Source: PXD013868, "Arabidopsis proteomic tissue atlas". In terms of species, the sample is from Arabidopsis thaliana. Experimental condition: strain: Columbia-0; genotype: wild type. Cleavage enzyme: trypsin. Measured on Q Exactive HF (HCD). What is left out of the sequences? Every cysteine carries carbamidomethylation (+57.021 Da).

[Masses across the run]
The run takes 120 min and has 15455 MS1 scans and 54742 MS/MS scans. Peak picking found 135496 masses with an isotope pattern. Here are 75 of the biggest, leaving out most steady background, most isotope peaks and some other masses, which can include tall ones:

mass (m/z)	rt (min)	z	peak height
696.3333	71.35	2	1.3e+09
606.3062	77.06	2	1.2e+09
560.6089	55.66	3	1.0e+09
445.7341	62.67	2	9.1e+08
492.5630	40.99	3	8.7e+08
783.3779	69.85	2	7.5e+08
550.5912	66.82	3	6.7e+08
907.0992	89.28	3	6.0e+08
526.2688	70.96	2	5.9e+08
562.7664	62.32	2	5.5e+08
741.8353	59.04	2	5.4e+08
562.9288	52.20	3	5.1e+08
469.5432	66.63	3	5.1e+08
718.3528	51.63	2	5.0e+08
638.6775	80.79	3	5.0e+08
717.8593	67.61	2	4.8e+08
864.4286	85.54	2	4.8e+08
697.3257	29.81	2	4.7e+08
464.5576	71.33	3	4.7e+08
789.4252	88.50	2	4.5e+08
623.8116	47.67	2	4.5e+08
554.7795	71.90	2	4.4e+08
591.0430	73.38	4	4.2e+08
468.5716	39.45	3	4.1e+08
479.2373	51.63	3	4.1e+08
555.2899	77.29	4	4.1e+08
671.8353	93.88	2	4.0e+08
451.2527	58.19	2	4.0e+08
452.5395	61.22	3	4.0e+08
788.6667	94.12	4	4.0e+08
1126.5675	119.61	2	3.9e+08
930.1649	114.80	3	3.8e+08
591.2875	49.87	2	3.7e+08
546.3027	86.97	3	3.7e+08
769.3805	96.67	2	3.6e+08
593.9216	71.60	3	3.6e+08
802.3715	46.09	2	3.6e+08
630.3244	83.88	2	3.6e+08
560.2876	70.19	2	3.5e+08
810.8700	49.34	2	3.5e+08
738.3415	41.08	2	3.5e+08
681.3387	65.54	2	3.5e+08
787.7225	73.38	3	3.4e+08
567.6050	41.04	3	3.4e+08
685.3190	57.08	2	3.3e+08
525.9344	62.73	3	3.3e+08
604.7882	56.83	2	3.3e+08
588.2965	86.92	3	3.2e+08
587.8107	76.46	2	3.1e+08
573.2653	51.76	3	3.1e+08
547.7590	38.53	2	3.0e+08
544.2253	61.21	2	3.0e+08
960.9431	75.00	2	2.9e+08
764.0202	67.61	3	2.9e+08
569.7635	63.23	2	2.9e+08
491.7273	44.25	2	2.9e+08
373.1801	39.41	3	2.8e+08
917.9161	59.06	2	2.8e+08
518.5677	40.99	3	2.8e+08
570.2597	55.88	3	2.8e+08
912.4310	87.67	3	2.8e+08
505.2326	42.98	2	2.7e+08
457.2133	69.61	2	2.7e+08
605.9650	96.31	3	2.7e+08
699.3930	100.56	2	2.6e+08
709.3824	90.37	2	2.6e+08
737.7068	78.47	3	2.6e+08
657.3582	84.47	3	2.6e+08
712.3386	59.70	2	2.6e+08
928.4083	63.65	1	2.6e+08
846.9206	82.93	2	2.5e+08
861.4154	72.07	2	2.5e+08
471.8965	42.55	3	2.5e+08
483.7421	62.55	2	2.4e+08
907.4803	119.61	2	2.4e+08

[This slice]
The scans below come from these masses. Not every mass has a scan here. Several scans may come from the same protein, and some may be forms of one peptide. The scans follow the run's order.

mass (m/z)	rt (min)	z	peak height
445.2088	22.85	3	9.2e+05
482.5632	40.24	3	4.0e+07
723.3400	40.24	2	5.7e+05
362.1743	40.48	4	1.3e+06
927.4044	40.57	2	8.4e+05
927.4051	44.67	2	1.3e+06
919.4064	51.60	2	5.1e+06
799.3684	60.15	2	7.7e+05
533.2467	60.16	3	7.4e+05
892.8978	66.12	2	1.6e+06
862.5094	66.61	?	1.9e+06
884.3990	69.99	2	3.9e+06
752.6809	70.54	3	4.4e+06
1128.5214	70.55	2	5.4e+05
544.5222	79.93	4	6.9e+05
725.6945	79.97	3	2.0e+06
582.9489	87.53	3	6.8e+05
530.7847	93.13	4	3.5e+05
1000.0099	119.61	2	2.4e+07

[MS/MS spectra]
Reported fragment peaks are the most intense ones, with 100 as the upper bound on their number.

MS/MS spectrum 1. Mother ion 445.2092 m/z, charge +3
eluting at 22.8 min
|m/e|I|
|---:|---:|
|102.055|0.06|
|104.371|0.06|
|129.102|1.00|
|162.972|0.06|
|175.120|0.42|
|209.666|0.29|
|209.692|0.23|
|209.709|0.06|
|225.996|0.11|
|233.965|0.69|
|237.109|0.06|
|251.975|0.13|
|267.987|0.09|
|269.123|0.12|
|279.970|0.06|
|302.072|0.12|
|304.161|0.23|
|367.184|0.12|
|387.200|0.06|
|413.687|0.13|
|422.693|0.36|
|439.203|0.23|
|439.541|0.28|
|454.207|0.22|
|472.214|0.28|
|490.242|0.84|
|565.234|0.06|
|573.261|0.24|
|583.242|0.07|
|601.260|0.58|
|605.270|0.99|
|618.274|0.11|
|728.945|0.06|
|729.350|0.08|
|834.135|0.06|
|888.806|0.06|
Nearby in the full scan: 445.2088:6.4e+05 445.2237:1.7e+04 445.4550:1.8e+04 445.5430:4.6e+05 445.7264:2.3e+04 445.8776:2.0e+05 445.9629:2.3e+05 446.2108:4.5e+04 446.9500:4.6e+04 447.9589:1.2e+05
Fragment assignments:
102.06 → a1
175.12 → y1
237.11 → y3-NH3^2
269.12 → b2-NH3
304.16 → y2
367.18 → y5^2
387.20 → a3
413.69 → b7-H2O^2
422.69 → b7^2
439.20 → prec-H2O^3
439.54 → prec-NH3^3
454.21 → b4-H2O
472.21 → b4
490.24 → y3
573.26 → a5
583.24 → b5-H2O
601.26 → b5
605.27 → y4
729.35 → b6
Suggested sequence: EREGEKDWER (confident)
Source protein: Serine/threonine-protein kinase PRP4 homolog (C24_LOCUS13896, A0A5S9XH86)

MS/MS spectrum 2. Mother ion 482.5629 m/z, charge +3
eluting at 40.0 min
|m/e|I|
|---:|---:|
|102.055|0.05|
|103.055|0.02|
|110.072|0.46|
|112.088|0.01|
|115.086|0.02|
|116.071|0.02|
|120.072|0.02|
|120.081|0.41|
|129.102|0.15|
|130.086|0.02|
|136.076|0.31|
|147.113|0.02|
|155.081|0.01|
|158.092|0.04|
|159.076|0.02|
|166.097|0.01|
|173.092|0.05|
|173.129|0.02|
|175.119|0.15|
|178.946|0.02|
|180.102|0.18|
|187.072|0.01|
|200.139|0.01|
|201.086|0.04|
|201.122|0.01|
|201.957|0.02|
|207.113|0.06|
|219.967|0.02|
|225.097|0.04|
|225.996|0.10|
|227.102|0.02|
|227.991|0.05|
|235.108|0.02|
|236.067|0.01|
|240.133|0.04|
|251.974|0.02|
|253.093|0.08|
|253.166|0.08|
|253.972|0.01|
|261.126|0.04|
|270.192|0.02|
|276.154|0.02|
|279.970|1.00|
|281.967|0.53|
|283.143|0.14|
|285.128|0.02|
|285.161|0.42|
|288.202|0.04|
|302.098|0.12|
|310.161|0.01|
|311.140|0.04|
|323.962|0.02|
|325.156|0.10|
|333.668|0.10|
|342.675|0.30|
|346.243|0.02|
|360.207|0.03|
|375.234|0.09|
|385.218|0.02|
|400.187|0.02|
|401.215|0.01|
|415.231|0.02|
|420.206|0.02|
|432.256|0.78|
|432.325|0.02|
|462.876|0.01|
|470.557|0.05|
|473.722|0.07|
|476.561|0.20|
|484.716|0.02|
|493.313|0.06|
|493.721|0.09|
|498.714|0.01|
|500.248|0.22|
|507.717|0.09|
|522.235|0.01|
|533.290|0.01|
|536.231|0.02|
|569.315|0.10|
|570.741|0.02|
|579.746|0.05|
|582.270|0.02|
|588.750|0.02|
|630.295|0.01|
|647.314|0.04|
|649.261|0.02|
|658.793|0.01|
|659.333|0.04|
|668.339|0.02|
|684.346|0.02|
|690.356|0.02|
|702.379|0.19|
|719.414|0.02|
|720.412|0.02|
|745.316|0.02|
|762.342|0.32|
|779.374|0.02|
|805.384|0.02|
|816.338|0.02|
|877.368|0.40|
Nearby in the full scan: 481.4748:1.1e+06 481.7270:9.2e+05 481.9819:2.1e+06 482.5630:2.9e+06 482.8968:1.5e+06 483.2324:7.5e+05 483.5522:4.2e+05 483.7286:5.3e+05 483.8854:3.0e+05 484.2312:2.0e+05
Fragment assignments:
110.07 → immonium H
112.09 → immonium R-NH3
120.08 → immonium F
158.09 → y1-NH3
173.13 → int(SL-CO)
175.12 → y1
201.12 → int(SL)
225.10 → int(DH-CO)
253.09 → int(DH)
253.17 → b2-NH3
270.19 → b2
276.15 → y5-H2O^2
285.16 → y5^2
288.20 → y2
333.67 → y6-H2O^2
342.68 → y6^2
375.23 → y3
385.22 → b3
400.19 → y7^2
415.23 → y4-NH3
432.26 → y4
473.72 → y8^2
476.56 → prec-H2O^3
498.71 → b8-H2O^2
500.25 → b4
507.72 → b8^2
522.24 → y9-H2O^2
536.23 → b9^2
569.32 → y5
570.74 → b10-H2O^2
579.75 → b10^2
588.75 → y10^2
647.31 → b5
684.35 → y6
745.32 → b6-NH3
762.34 → b6
877.37 → b7
Suggested sequence: IRDDFDDHGSLR (confident)
Source protein: FIP1[V]-like protein (FIPS5, F4KDH9)

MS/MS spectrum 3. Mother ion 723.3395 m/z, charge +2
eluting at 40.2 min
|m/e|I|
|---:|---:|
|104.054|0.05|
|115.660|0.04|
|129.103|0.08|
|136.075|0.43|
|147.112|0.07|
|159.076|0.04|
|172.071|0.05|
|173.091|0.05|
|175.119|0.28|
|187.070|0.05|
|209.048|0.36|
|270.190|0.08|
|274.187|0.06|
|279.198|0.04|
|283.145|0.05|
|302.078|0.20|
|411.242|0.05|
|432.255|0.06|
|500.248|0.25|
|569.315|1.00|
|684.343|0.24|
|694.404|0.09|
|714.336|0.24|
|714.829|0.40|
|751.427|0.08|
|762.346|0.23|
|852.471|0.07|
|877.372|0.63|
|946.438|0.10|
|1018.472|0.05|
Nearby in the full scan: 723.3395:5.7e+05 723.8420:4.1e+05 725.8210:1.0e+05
The same neutral mass as scan 2, in a different charge state and at about the same time. Shared peaks include that scan's b2, b4, b6, b7, y1, y4, y5 and y6.
Fragment assignments:
175.12 → y1
270.19 → b2
432.26 → y4
500.25 → b4
569.32 → y5
684.34 → y6
714.34 → prec-H2O^2
714.83 → prec-NH3^2
762.35 → b6
877.37 → b7
946.44 → y8
Suggested sequence: IRDDFDDHGSLR (confident)
Source protein: FIP1[V]-like protein (FIPS5, F4KDH9)

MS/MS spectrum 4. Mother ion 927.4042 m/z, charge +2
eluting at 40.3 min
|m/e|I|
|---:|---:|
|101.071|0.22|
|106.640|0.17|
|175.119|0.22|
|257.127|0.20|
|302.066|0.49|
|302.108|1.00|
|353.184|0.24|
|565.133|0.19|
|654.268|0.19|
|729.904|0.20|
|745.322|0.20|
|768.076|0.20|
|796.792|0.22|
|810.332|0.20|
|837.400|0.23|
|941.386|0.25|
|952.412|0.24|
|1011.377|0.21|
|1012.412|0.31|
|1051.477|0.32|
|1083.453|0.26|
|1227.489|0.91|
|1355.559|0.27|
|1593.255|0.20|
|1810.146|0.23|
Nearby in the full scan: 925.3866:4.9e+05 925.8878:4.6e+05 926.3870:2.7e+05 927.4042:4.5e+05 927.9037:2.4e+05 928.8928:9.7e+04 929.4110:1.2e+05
Fragment assignments:
101.07 → immonium Q
175.12 → y1
353.18 → b3-H2O
941.39 → y7
1012.41 → y8
1083.45 → y9
1227.49 → y11
1355.56 → y12
Suggested sequence: ELQQQGSAATEM[Oxidation]EMER (possible); or ELQQQGSAATEMEM[Oxidation]ER (unlikely)
Source protein: Protein ROOT INITIATION DEFECTIVE 3 (RID3, Q9M3B4)

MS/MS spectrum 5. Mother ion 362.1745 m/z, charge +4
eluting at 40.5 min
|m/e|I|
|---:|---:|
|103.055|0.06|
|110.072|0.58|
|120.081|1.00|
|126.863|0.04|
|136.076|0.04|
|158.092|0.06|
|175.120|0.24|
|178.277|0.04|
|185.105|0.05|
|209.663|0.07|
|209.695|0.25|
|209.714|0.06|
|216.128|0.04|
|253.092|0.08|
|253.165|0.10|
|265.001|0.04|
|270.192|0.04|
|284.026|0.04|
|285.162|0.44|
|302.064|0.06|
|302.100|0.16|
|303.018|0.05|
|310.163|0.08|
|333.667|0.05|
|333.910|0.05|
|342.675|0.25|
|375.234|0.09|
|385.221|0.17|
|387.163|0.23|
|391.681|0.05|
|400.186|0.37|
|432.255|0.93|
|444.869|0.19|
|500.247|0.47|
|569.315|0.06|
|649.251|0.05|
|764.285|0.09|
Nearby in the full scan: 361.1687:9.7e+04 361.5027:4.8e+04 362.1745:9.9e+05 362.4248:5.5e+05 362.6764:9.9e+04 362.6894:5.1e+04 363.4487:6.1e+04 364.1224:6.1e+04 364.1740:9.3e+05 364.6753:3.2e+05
The same neutral mass as scan 2, in a different charge state. Shared peaks include scan 2's b4, y1, y3, y4, y5, y5^2, y6^2 and y7^2.
Fragment assignments:
110.07 → immonium H
120.08 → immonium F
158.09 → y1-NH3
175.12 → y1
253.09 → int(DH)
253.17 → b2-NH3
270.19 → b2
285.16 → y5^2
333.67 → y6-H2O^2
342.68 → y6^2
375.23 → y3
385.22 → b3
387.16 → int(RDD)
391.68 → y7-NH3^2
400.19 → y7^2
432.26 → y4
444.87 → y11^3
500.25 → b4
569.32 → y5
Suggested sequence: IRDDFDDHGSLR (confident)
Source protein: FIP1[V]-like protein (FIPS5, F4KDH9)

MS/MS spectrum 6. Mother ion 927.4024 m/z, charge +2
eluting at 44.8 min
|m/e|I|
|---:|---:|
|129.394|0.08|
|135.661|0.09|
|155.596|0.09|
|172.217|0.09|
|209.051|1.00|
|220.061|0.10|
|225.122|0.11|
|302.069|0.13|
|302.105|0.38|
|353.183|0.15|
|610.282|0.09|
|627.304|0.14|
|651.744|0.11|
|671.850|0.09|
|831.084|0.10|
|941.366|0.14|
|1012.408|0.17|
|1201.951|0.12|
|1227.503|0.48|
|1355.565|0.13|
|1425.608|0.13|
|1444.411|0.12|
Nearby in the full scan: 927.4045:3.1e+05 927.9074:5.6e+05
Fragment assignments:
225.12 → b2-H2O
353.18 → b3-H2O
610.28 → b5-NH3
627.30 → b5
941.37 → y7
1012.41 → y8
1227.50 → y11
1355.57 → y12
Suggested sequence: ELQQQGSAATEM[Oxidation]EMER (possible); or ELQQQGSAATEMEM[Oxidation]ER (possible)
Source protein: Protein ROOT INITIATION DEFECTIVE 3 (RID3, Q9M3B4)

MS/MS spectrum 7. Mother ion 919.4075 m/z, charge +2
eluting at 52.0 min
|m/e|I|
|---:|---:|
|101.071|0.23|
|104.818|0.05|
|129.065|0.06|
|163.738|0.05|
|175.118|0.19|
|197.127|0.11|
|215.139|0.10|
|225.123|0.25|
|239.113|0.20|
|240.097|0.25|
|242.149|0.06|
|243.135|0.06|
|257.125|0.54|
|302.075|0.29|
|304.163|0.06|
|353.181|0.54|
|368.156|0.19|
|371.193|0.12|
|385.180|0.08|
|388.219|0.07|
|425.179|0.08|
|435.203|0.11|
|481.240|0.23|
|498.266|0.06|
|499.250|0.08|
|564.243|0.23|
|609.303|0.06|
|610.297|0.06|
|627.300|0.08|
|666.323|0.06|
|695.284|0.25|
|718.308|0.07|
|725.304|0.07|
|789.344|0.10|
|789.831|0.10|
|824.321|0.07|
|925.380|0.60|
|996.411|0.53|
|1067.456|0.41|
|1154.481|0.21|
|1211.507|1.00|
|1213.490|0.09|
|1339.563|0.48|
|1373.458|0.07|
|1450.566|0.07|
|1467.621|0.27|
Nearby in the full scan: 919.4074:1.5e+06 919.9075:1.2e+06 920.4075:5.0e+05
Fragment assignments:
101.07 → immonium Q
175.12 → y1
215.14 → a2
225.12 → b2-H2O
242.15 → int(LQ)
243.14 → b2
257.13 → int(QQ)
304.16 → y2
353.18 → b3-H2O
371.19 → b3
385.18 → int(QQQ)
435.20 → y3
481.24 → b4-H2O
498.27 → int(LQQQ)
499.25 → b4
564.24 → y4
609.30 → b5-H2O
627.30 → b5
666.32 → b6-H2O
695.28 → y5
725.30 → y13-H2O^2
789.34 → y14-H2O^2
789.83 → y14-NH3^2
824.32 → y6
925.38 → y7
996.41 → y8
1067.46 → y9
1154.48 → y10
1211.51 → y11
1339.56 → y12
1467.62 → y13
Suggested sequence: ELQQQGSAATEMEMER (confident)
Source protein: Protein ROOT INITIATION DEFECTIVE 3 (RID3, Q9M3B4)

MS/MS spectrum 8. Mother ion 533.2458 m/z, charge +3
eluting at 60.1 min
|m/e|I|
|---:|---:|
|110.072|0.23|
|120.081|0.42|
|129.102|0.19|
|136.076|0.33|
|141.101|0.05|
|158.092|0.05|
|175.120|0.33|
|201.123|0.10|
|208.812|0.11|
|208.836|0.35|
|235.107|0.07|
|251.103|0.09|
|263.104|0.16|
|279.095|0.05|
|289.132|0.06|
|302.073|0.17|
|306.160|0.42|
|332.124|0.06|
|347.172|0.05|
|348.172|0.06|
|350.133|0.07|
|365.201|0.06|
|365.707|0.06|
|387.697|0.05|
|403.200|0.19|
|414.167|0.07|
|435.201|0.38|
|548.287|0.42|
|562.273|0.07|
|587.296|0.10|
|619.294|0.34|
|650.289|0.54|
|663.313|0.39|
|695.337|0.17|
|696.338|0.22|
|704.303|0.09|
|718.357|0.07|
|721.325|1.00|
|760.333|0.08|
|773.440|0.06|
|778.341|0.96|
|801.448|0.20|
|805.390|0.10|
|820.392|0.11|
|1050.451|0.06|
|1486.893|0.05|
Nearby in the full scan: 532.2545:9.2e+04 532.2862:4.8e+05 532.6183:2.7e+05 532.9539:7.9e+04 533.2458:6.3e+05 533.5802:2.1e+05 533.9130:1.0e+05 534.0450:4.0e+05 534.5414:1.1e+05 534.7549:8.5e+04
Fragment assignments:
136.08 → immonium Y
158.09 → y1-NH3
175.12 → y1
289.13 → y2-NH3
306.16 → y2
350.13 → int(YDA)
435.20 → y3
548.29 → y4
650.29 → b5
663.31 → y5
704.30 → b6-NH3
721.33 → b6
760.33 → y6-H2O
778.34 → y6
820.39 → b7
1050.45 → b9
Suggested sequence: NTRYDAVDDLEMR (confident)
Source protein: Serine/threonine-protein kinase PRP4 homolog (C24_LOCUS13896, A0A5S9XH86)

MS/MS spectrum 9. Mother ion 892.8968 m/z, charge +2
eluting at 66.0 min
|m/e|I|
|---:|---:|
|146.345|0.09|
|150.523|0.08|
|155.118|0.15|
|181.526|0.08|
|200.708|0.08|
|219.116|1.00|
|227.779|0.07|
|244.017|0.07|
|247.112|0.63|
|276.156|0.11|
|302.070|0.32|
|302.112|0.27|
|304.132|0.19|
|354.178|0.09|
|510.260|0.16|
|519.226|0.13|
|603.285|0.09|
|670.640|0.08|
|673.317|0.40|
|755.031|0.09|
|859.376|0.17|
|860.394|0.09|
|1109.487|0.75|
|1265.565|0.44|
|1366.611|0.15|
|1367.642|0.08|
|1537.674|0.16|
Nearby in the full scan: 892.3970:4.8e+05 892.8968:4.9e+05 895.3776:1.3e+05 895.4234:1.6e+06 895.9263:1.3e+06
Fragment assignments:
219.12 → a2
247.11 → b2
276.16 → y2
304.13 → b3
354.18 → b4-CH4SO
510.26 → y4
519.23 → b5
673.32 → y5
859.38 → y7
860.39 → prec-CH4SO^2
1109.49 → y9
1265.57 → y11
1366.61 → y12
1537.67 → y14
Suggested sequence: M[Oxidation]VGNTGVSYADYSFEK at M+1 (confident)
Source protein: Small ribosomal subunit protein mS81 (rPPR8) (At5g15980, Q8LPF1)

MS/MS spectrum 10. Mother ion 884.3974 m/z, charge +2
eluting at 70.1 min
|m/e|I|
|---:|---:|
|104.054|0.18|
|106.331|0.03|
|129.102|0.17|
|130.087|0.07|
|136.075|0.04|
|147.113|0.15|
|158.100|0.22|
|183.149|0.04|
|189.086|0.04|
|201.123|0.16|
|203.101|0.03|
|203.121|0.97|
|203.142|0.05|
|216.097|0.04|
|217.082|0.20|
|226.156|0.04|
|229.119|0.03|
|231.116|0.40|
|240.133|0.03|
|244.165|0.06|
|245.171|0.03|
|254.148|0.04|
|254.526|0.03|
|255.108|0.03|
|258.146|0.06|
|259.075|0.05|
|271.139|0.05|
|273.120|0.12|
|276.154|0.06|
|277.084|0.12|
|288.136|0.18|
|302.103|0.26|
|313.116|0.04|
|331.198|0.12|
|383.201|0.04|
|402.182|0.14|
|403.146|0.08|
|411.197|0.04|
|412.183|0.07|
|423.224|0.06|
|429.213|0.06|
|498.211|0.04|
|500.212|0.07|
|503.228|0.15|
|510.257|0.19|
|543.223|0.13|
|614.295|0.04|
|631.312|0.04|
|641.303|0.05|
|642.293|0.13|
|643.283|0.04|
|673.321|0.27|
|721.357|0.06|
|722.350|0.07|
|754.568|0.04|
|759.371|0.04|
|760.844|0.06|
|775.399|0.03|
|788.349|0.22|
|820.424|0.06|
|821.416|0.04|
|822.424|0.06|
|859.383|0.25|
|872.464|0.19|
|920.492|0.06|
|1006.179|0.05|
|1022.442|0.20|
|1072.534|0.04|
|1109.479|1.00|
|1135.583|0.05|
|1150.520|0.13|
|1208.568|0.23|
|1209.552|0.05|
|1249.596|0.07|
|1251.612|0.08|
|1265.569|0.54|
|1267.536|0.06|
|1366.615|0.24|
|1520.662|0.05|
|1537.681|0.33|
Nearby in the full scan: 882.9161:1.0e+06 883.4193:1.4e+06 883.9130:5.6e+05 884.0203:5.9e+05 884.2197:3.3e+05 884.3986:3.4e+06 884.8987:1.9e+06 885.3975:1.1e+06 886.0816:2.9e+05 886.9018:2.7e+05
Fragment assignments:
104.05 → immonium M
129.10 → y1-H2O
130.09 → y1-NH3
136.08 → immonium Y
147.11 → y1
203.12 → a2
216.10 → int(NT)
231.12 → b2
255.11 → int(GNT-H2O)
258.15 → y2-H2O
271.14 → int(VGN)
273.12 → int(GNT)
276.15 → y2
288.14 → b3
402.18 → b4
423.22 → y3
503.23 → b5
510.26 → y4
543.22 → b6-NH3
641.30 → b7-H2O
642.29 → b7-NH3
673.32 → y5
788.35 → y6
859.38 → y7
1022.44 → y8
1109.48 → y9
1265.57 → y11
1366.62 → y12
1520.66 → y14-NH3
1537.68 → y14
Suggested sequence: MVGNTGVSYADYSFEK (confident)
Source protein: Small ribosomal subunit protein mS81 (rPPR8) (At5g15980, Q8LPF1)

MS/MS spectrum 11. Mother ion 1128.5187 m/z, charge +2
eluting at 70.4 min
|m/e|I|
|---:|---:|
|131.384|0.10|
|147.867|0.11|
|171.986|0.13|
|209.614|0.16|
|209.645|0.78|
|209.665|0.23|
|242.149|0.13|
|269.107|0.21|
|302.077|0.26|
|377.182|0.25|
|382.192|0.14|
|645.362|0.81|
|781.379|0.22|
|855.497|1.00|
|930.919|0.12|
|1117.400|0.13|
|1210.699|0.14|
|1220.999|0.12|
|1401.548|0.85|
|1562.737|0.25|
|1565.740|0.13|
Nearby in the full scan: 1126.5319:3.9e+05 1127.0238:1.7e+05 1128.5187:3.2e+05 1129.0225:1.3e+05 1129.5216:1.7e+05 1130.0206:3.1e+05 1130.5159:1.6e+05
Fragment assignments:
269.11 → b2
382.19 → b3
645.36 → y6
855.50 → y8
1117.40 → b9
1401.55 → b12
Suggested sequence: HMIEDDCTDNGIPLPNVTSK (probable)
Source protein: SKP1-like protein 1B (SKP1B, Q9FHW7)

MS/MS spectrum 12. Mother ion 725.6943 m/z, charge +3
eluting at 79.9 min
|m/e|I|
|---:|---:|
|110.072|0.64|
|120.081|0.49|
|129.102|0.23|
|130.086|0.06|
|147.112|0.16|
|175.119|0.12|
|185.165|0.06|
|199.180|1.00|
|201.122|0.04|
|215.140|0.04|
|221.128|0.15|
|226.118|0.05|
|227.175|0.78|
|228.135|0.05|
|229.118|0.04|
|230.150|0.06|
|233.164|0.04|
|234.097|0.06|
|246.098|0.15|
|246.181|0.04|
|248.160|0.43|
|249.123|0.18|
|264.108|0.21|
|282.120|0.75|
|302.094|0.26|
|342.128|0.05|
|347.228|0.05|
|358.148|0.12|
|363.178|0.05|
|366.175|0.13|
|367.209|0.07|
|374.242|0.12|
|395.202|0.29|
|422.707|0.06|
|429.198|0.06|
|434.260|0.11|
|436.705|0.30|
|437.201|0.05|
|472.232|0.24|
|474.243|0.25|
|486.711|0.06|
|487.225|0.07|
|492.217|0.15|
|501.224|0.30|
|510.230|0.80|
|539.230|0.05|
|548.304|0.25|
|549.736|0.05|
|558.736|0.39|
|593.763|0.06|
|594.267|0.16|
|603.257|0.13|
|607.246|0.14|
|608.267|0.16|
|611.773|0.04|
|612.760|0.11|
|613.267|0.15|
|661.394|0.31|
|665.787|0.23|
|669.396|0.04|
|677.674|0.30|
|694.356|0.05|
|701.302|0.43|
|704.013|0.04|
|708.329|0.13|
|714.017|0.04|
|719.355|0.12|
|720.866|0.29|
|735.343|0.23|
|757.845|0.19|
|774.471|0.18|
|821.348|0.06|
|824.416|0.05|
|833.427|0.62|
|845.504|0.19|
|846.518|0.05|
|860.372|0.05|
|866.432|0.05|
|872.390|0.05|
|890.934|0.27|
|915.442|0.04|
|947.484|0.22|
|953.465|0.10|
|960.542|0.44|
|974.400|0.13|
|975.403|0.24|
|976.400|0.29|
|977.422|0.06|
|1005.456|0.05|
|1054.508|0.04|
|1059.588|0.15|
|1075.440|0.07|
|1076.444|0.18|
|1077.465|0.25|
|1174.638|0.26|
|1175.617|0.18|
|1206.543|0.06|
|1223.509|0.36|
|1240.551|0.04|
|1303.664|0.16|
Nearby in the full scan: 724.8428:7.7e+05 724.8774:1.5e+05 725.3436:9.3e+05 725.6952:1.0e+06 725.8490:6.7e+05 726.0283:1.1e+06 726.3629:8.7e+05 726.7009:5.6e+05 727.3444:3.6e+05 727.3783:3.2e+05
Fragment assignments:
110.07 → immonium H
129.10 → y1-H2O
130.09 → y1-NH3
147.11 → y1
199.18 → int(LI-CO)
201.12 → int(VT)
226.12 → int(PQ)
227.18 → int(LI)
228.14 → int(IN)
229.12 → int(ID)
230.15 → y2-H2O
248.16 → y2
264.11 → b3-H2O
282.12 → b3
347.23 → y3
363.18 → int(PQH)
366.18 → int(HID)
367.21 → a4
395.20 → b4
434.26 → y4
436.71 → b8^2
492.22 → b5-H2O
501.22 → b9^2
510.23 → b5
548.30 → y5
549.74 → b10-H2O^2
558.74 → b10^2
607.25 → int(PQHED)
608.27 → b11^2
661.39 → y6
665.79 → b12^2
677.67 → y18^3
701.30 → b13^2
720.87 → y13^2
735.34 → b7
757.85 → b14^2
774.47 → y7
824.42 → y15-H2O^2
833.43 → y15^2
845.50 → y8
872.39 → b8
890.93 → y16^2
947.48 → y17^2
960.54 → y9
1059.59 → y10
1174.64 → y11
1303.66 → y12
Suggested sequence: GSHIDPQHEDVDALINSVTK (confident)
Source protein: Myosin-13 (XI-G, F4IUG9)

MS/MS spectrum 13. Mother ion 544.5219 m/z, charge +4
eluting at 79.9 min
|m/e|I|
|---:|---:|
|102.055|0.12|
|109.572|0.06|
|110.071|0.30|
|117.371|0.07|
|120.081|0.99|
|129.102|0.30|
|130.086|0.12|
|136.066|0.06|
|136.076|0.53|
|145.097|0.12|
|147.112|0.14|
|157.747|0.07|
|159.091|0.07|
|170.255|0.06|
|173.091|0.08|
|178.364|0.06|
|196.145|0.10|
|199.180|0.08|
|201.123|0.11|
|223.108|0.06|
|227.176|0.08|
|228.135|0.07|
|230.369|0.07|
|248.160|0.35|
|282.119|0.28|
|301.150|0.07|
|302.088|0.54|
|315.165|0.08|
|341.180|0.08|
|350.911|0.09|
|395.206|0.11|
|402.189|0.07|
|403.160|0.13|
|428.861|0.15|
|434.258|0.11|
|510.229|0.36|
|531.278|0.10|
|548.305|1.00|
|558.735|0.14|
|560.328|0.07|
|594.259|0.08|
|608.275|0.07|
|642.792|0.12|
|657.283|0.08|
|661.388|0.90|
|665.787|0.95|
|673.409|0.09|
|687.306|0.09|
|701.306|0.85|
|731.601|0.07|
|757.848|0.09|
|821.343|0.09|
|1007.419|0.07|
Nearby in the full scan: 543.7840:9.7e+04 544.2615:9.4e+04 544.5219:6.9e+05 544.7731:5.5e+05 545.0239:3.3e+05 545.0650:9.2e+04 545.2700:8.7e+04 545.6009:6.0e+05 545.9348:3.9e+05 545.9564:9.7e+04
Same neutral mass as scan 12, in a different charge state and at about the same time. Recurring here: scan 12's b12^2, b13^2, b14^2, y1, y2, y4, y5 and y6.
Fragment assignments:
102.06 → immonium E
110.07 → immonium H
129.10 → y1-H2O
130.09 → y1-NH3
147.11 → y1
199.18 → int(LI-CO)
201.12 → int(VT)
227.18 → int(LI)
228.14 → int(IN)
248.16 → y2
282.12 → b3
301.15 → int(NSV)
315.17 → int(INS)
395.21 → b4
434.26 → y4
510.23 → b5
531.28 → y5-NH3
548.31 → y5
558.74 → b10^2
608.28 → b11^2
661.39 → y6
665.79 → b12^2
701.31 → b13^2
757.85 → b14^2
Suggested sequence: GSHIDPQHEDVDALINSVTK (confident)
Source protein: Myosin-13 (XI-G, F4IUG9)

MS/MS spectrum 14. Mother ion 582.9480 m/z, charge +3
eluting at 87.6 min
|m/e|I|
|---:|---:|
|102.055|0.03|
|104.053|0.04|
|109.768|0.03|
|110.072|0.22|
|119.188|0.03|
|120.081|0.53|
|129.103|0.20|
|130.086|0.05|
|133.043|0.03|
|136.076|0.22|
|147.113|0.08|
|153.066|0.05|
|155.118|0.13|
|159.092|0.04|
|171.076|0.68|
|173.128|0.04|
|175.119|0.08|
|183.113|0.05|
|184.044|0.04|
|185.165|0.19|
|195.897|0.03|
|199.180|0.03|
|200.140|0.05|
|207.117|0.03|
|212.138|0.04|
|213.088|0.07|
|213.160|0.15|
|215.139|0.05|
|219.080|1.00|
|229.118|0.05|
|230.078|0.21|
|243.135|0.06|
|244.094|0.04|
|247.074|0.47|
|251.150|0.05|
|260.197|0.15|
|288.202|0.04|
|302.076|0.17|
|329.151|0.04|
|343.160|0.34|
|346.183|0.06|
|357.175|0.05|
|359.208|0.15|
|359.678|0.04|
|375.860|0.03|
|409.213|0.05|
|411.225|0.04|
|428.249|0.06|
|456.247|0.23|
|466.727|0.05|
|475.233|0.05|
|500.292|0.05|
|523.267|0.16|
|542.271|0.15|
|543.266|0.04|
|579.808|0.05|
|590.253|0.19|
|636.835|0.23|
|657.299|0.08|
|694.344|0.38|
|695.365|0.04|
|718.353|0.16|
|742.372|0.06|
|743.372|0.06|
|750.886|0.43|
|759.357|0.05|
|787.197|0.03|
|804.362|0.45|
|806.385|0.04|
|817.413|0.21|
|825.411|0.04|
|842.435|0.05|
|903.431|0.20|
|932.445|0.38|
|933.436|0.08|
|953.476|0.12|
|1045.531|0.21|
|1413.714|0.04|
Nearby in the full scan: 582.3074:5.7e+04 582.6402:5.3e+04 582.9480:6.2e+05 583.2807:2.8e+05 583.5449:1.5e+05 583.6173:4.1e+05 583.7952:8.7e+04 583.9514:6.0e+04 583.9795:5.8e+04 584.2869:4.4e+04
Fragment assignments:
102.06 → immonium E
104.05 → immonium M
175.12 → y1
219.08 → a2
229.12 → int(LD)
230.08 → int(DN)
244.09 → int(EN)
247.07 → b2
343.16 → int(LDN)
346.18 → y3
359.68 → y6^2
409.21 → y7^2
456.25 → int(LDNL)
466.73 → y8^2
523.27 → y9^2
579.81 → y10^2
590.25 → y5
636.84 → y11^2
694.34 → y12^2
718.35 → y6
742.37 → y13-NH3^2
750.89 → y13^2
817.41 → y7
932.45 → y8
1045.53 → y9
Suggested sequence: DMLDNLIDVKDENGR (confident)
Source protein: Ent-kaurenoic acid oxidase 2 (KAO2, Q9C5Y2)

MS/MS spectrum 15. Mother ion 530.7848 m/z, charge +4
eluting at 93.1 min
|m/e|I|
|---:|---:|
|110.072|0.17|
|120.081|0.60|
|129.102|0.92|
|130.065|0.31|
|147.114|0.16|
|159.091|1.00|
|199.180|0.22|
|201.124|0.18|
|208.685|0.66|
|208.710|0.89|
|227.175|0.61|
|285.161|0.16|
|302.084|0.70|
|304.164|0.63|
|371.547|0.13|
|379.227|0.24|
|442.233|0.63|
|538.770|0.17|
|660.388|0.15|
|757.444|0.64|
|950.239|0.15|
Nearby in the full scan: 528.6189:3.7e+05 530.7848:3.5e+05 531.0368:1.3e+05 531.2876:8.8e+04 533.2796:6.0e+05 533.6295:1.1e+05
Fragment assignments:
110.07 → immonium H
129.10 → y1-H2O
147.11 → y1
159.09 → immonium W
379.23 → y7^2
538.77 → b9^2
660.39 → y6
757.44 → y7
Suggested sequence: KLWPHLDADTWPDAILTK (possible)
Source protein: Uncharacterized protein (C24_LOCUS17372, A0A5S9XQL1), if the peptide is right

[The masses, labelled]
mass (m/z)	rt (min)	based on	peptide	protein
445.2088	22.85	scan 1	EREGEKDWER	Serine/threonine-protein kinase PRP4 homolog (A0A5S9XH86)
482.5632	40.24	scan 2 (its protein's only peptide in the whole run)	IRDDFDDHGSLR	FIPS5 (rests on one peptide)
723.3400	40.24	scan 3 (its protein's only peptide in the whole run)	IRDDFDDHGSLR	FIPS5 (rests on one peptide)
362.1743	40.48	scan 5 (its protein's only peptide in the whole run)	IRDDFDDHGSLR	FIPS5 (rests on one peptide)
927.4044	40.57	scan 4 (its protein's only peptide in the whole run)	ELQQQGSAATEM[Oxidation]EMER (site uncertain)	RID3 (rests on one peptide)
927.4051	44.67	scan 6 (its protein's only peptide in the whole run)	ELQQQGSAATEM[Oxidation]EMER (site uncertain)	RID3 (rests on one peptide)
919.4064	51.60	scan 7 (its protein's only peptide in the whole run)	ELQQQGSAATEMEMER	RID3 (rests on one peptide)
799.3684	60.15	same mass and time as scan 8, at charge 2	NTRYDAVDDLEMR	Serine/threonine-protein kinase PRP4 homolog (A0A5S9XH86)
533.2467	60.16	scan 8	NTRYDAVDDLEMR	Serine/threonine-protein kinase PRP4 homolog (A0A5S9XH86)
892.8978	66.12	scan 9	M[Oxidation]VGNTGVSYADYSFEK at M+1	At5g15980
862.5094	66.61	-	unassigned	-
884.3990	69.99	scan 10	MVGNTGVSYADYSFEK	At5g15980
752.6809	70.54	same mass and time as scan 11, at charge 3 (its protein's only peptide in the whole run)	HMIEDDCTDNGIPLPNVTSK	SKP1B (rests on one peptide)
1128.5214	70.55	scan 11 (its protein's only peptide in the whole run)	HMIEDDCTDNGIPLPNVTSK	SKP1B (rests on one peptide)
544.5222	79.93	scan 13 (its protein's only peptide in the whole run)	GSHIDPQHEDVDALINSVTK	XI-G (rests on one peptide)
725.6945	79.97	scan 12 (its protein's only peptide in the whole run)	GSHIDPQHEDVDALINSVTK	XI-G (rests on one peptide)
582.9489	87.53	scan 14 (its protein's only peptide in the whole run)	DMLDNLIDVKDENGR	KAO2 (rests on one peptide)
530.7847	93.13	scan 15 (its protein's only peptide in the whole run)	KLWPHLDADTWPDAILTK (uncertain)	Uncharacterized protein (A0A5S9XQL1), if the peptide is right (rests on one peptide)
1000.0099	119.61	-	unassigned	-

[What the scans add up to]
- Scans 1 and 8: 2 peptides of Serine/threonine-protein kinase PRP4 homolog (C24_LOCUS13896, A0A5S9XH86). These scans cover residues 353-362 and 390-402 of its 935 residues.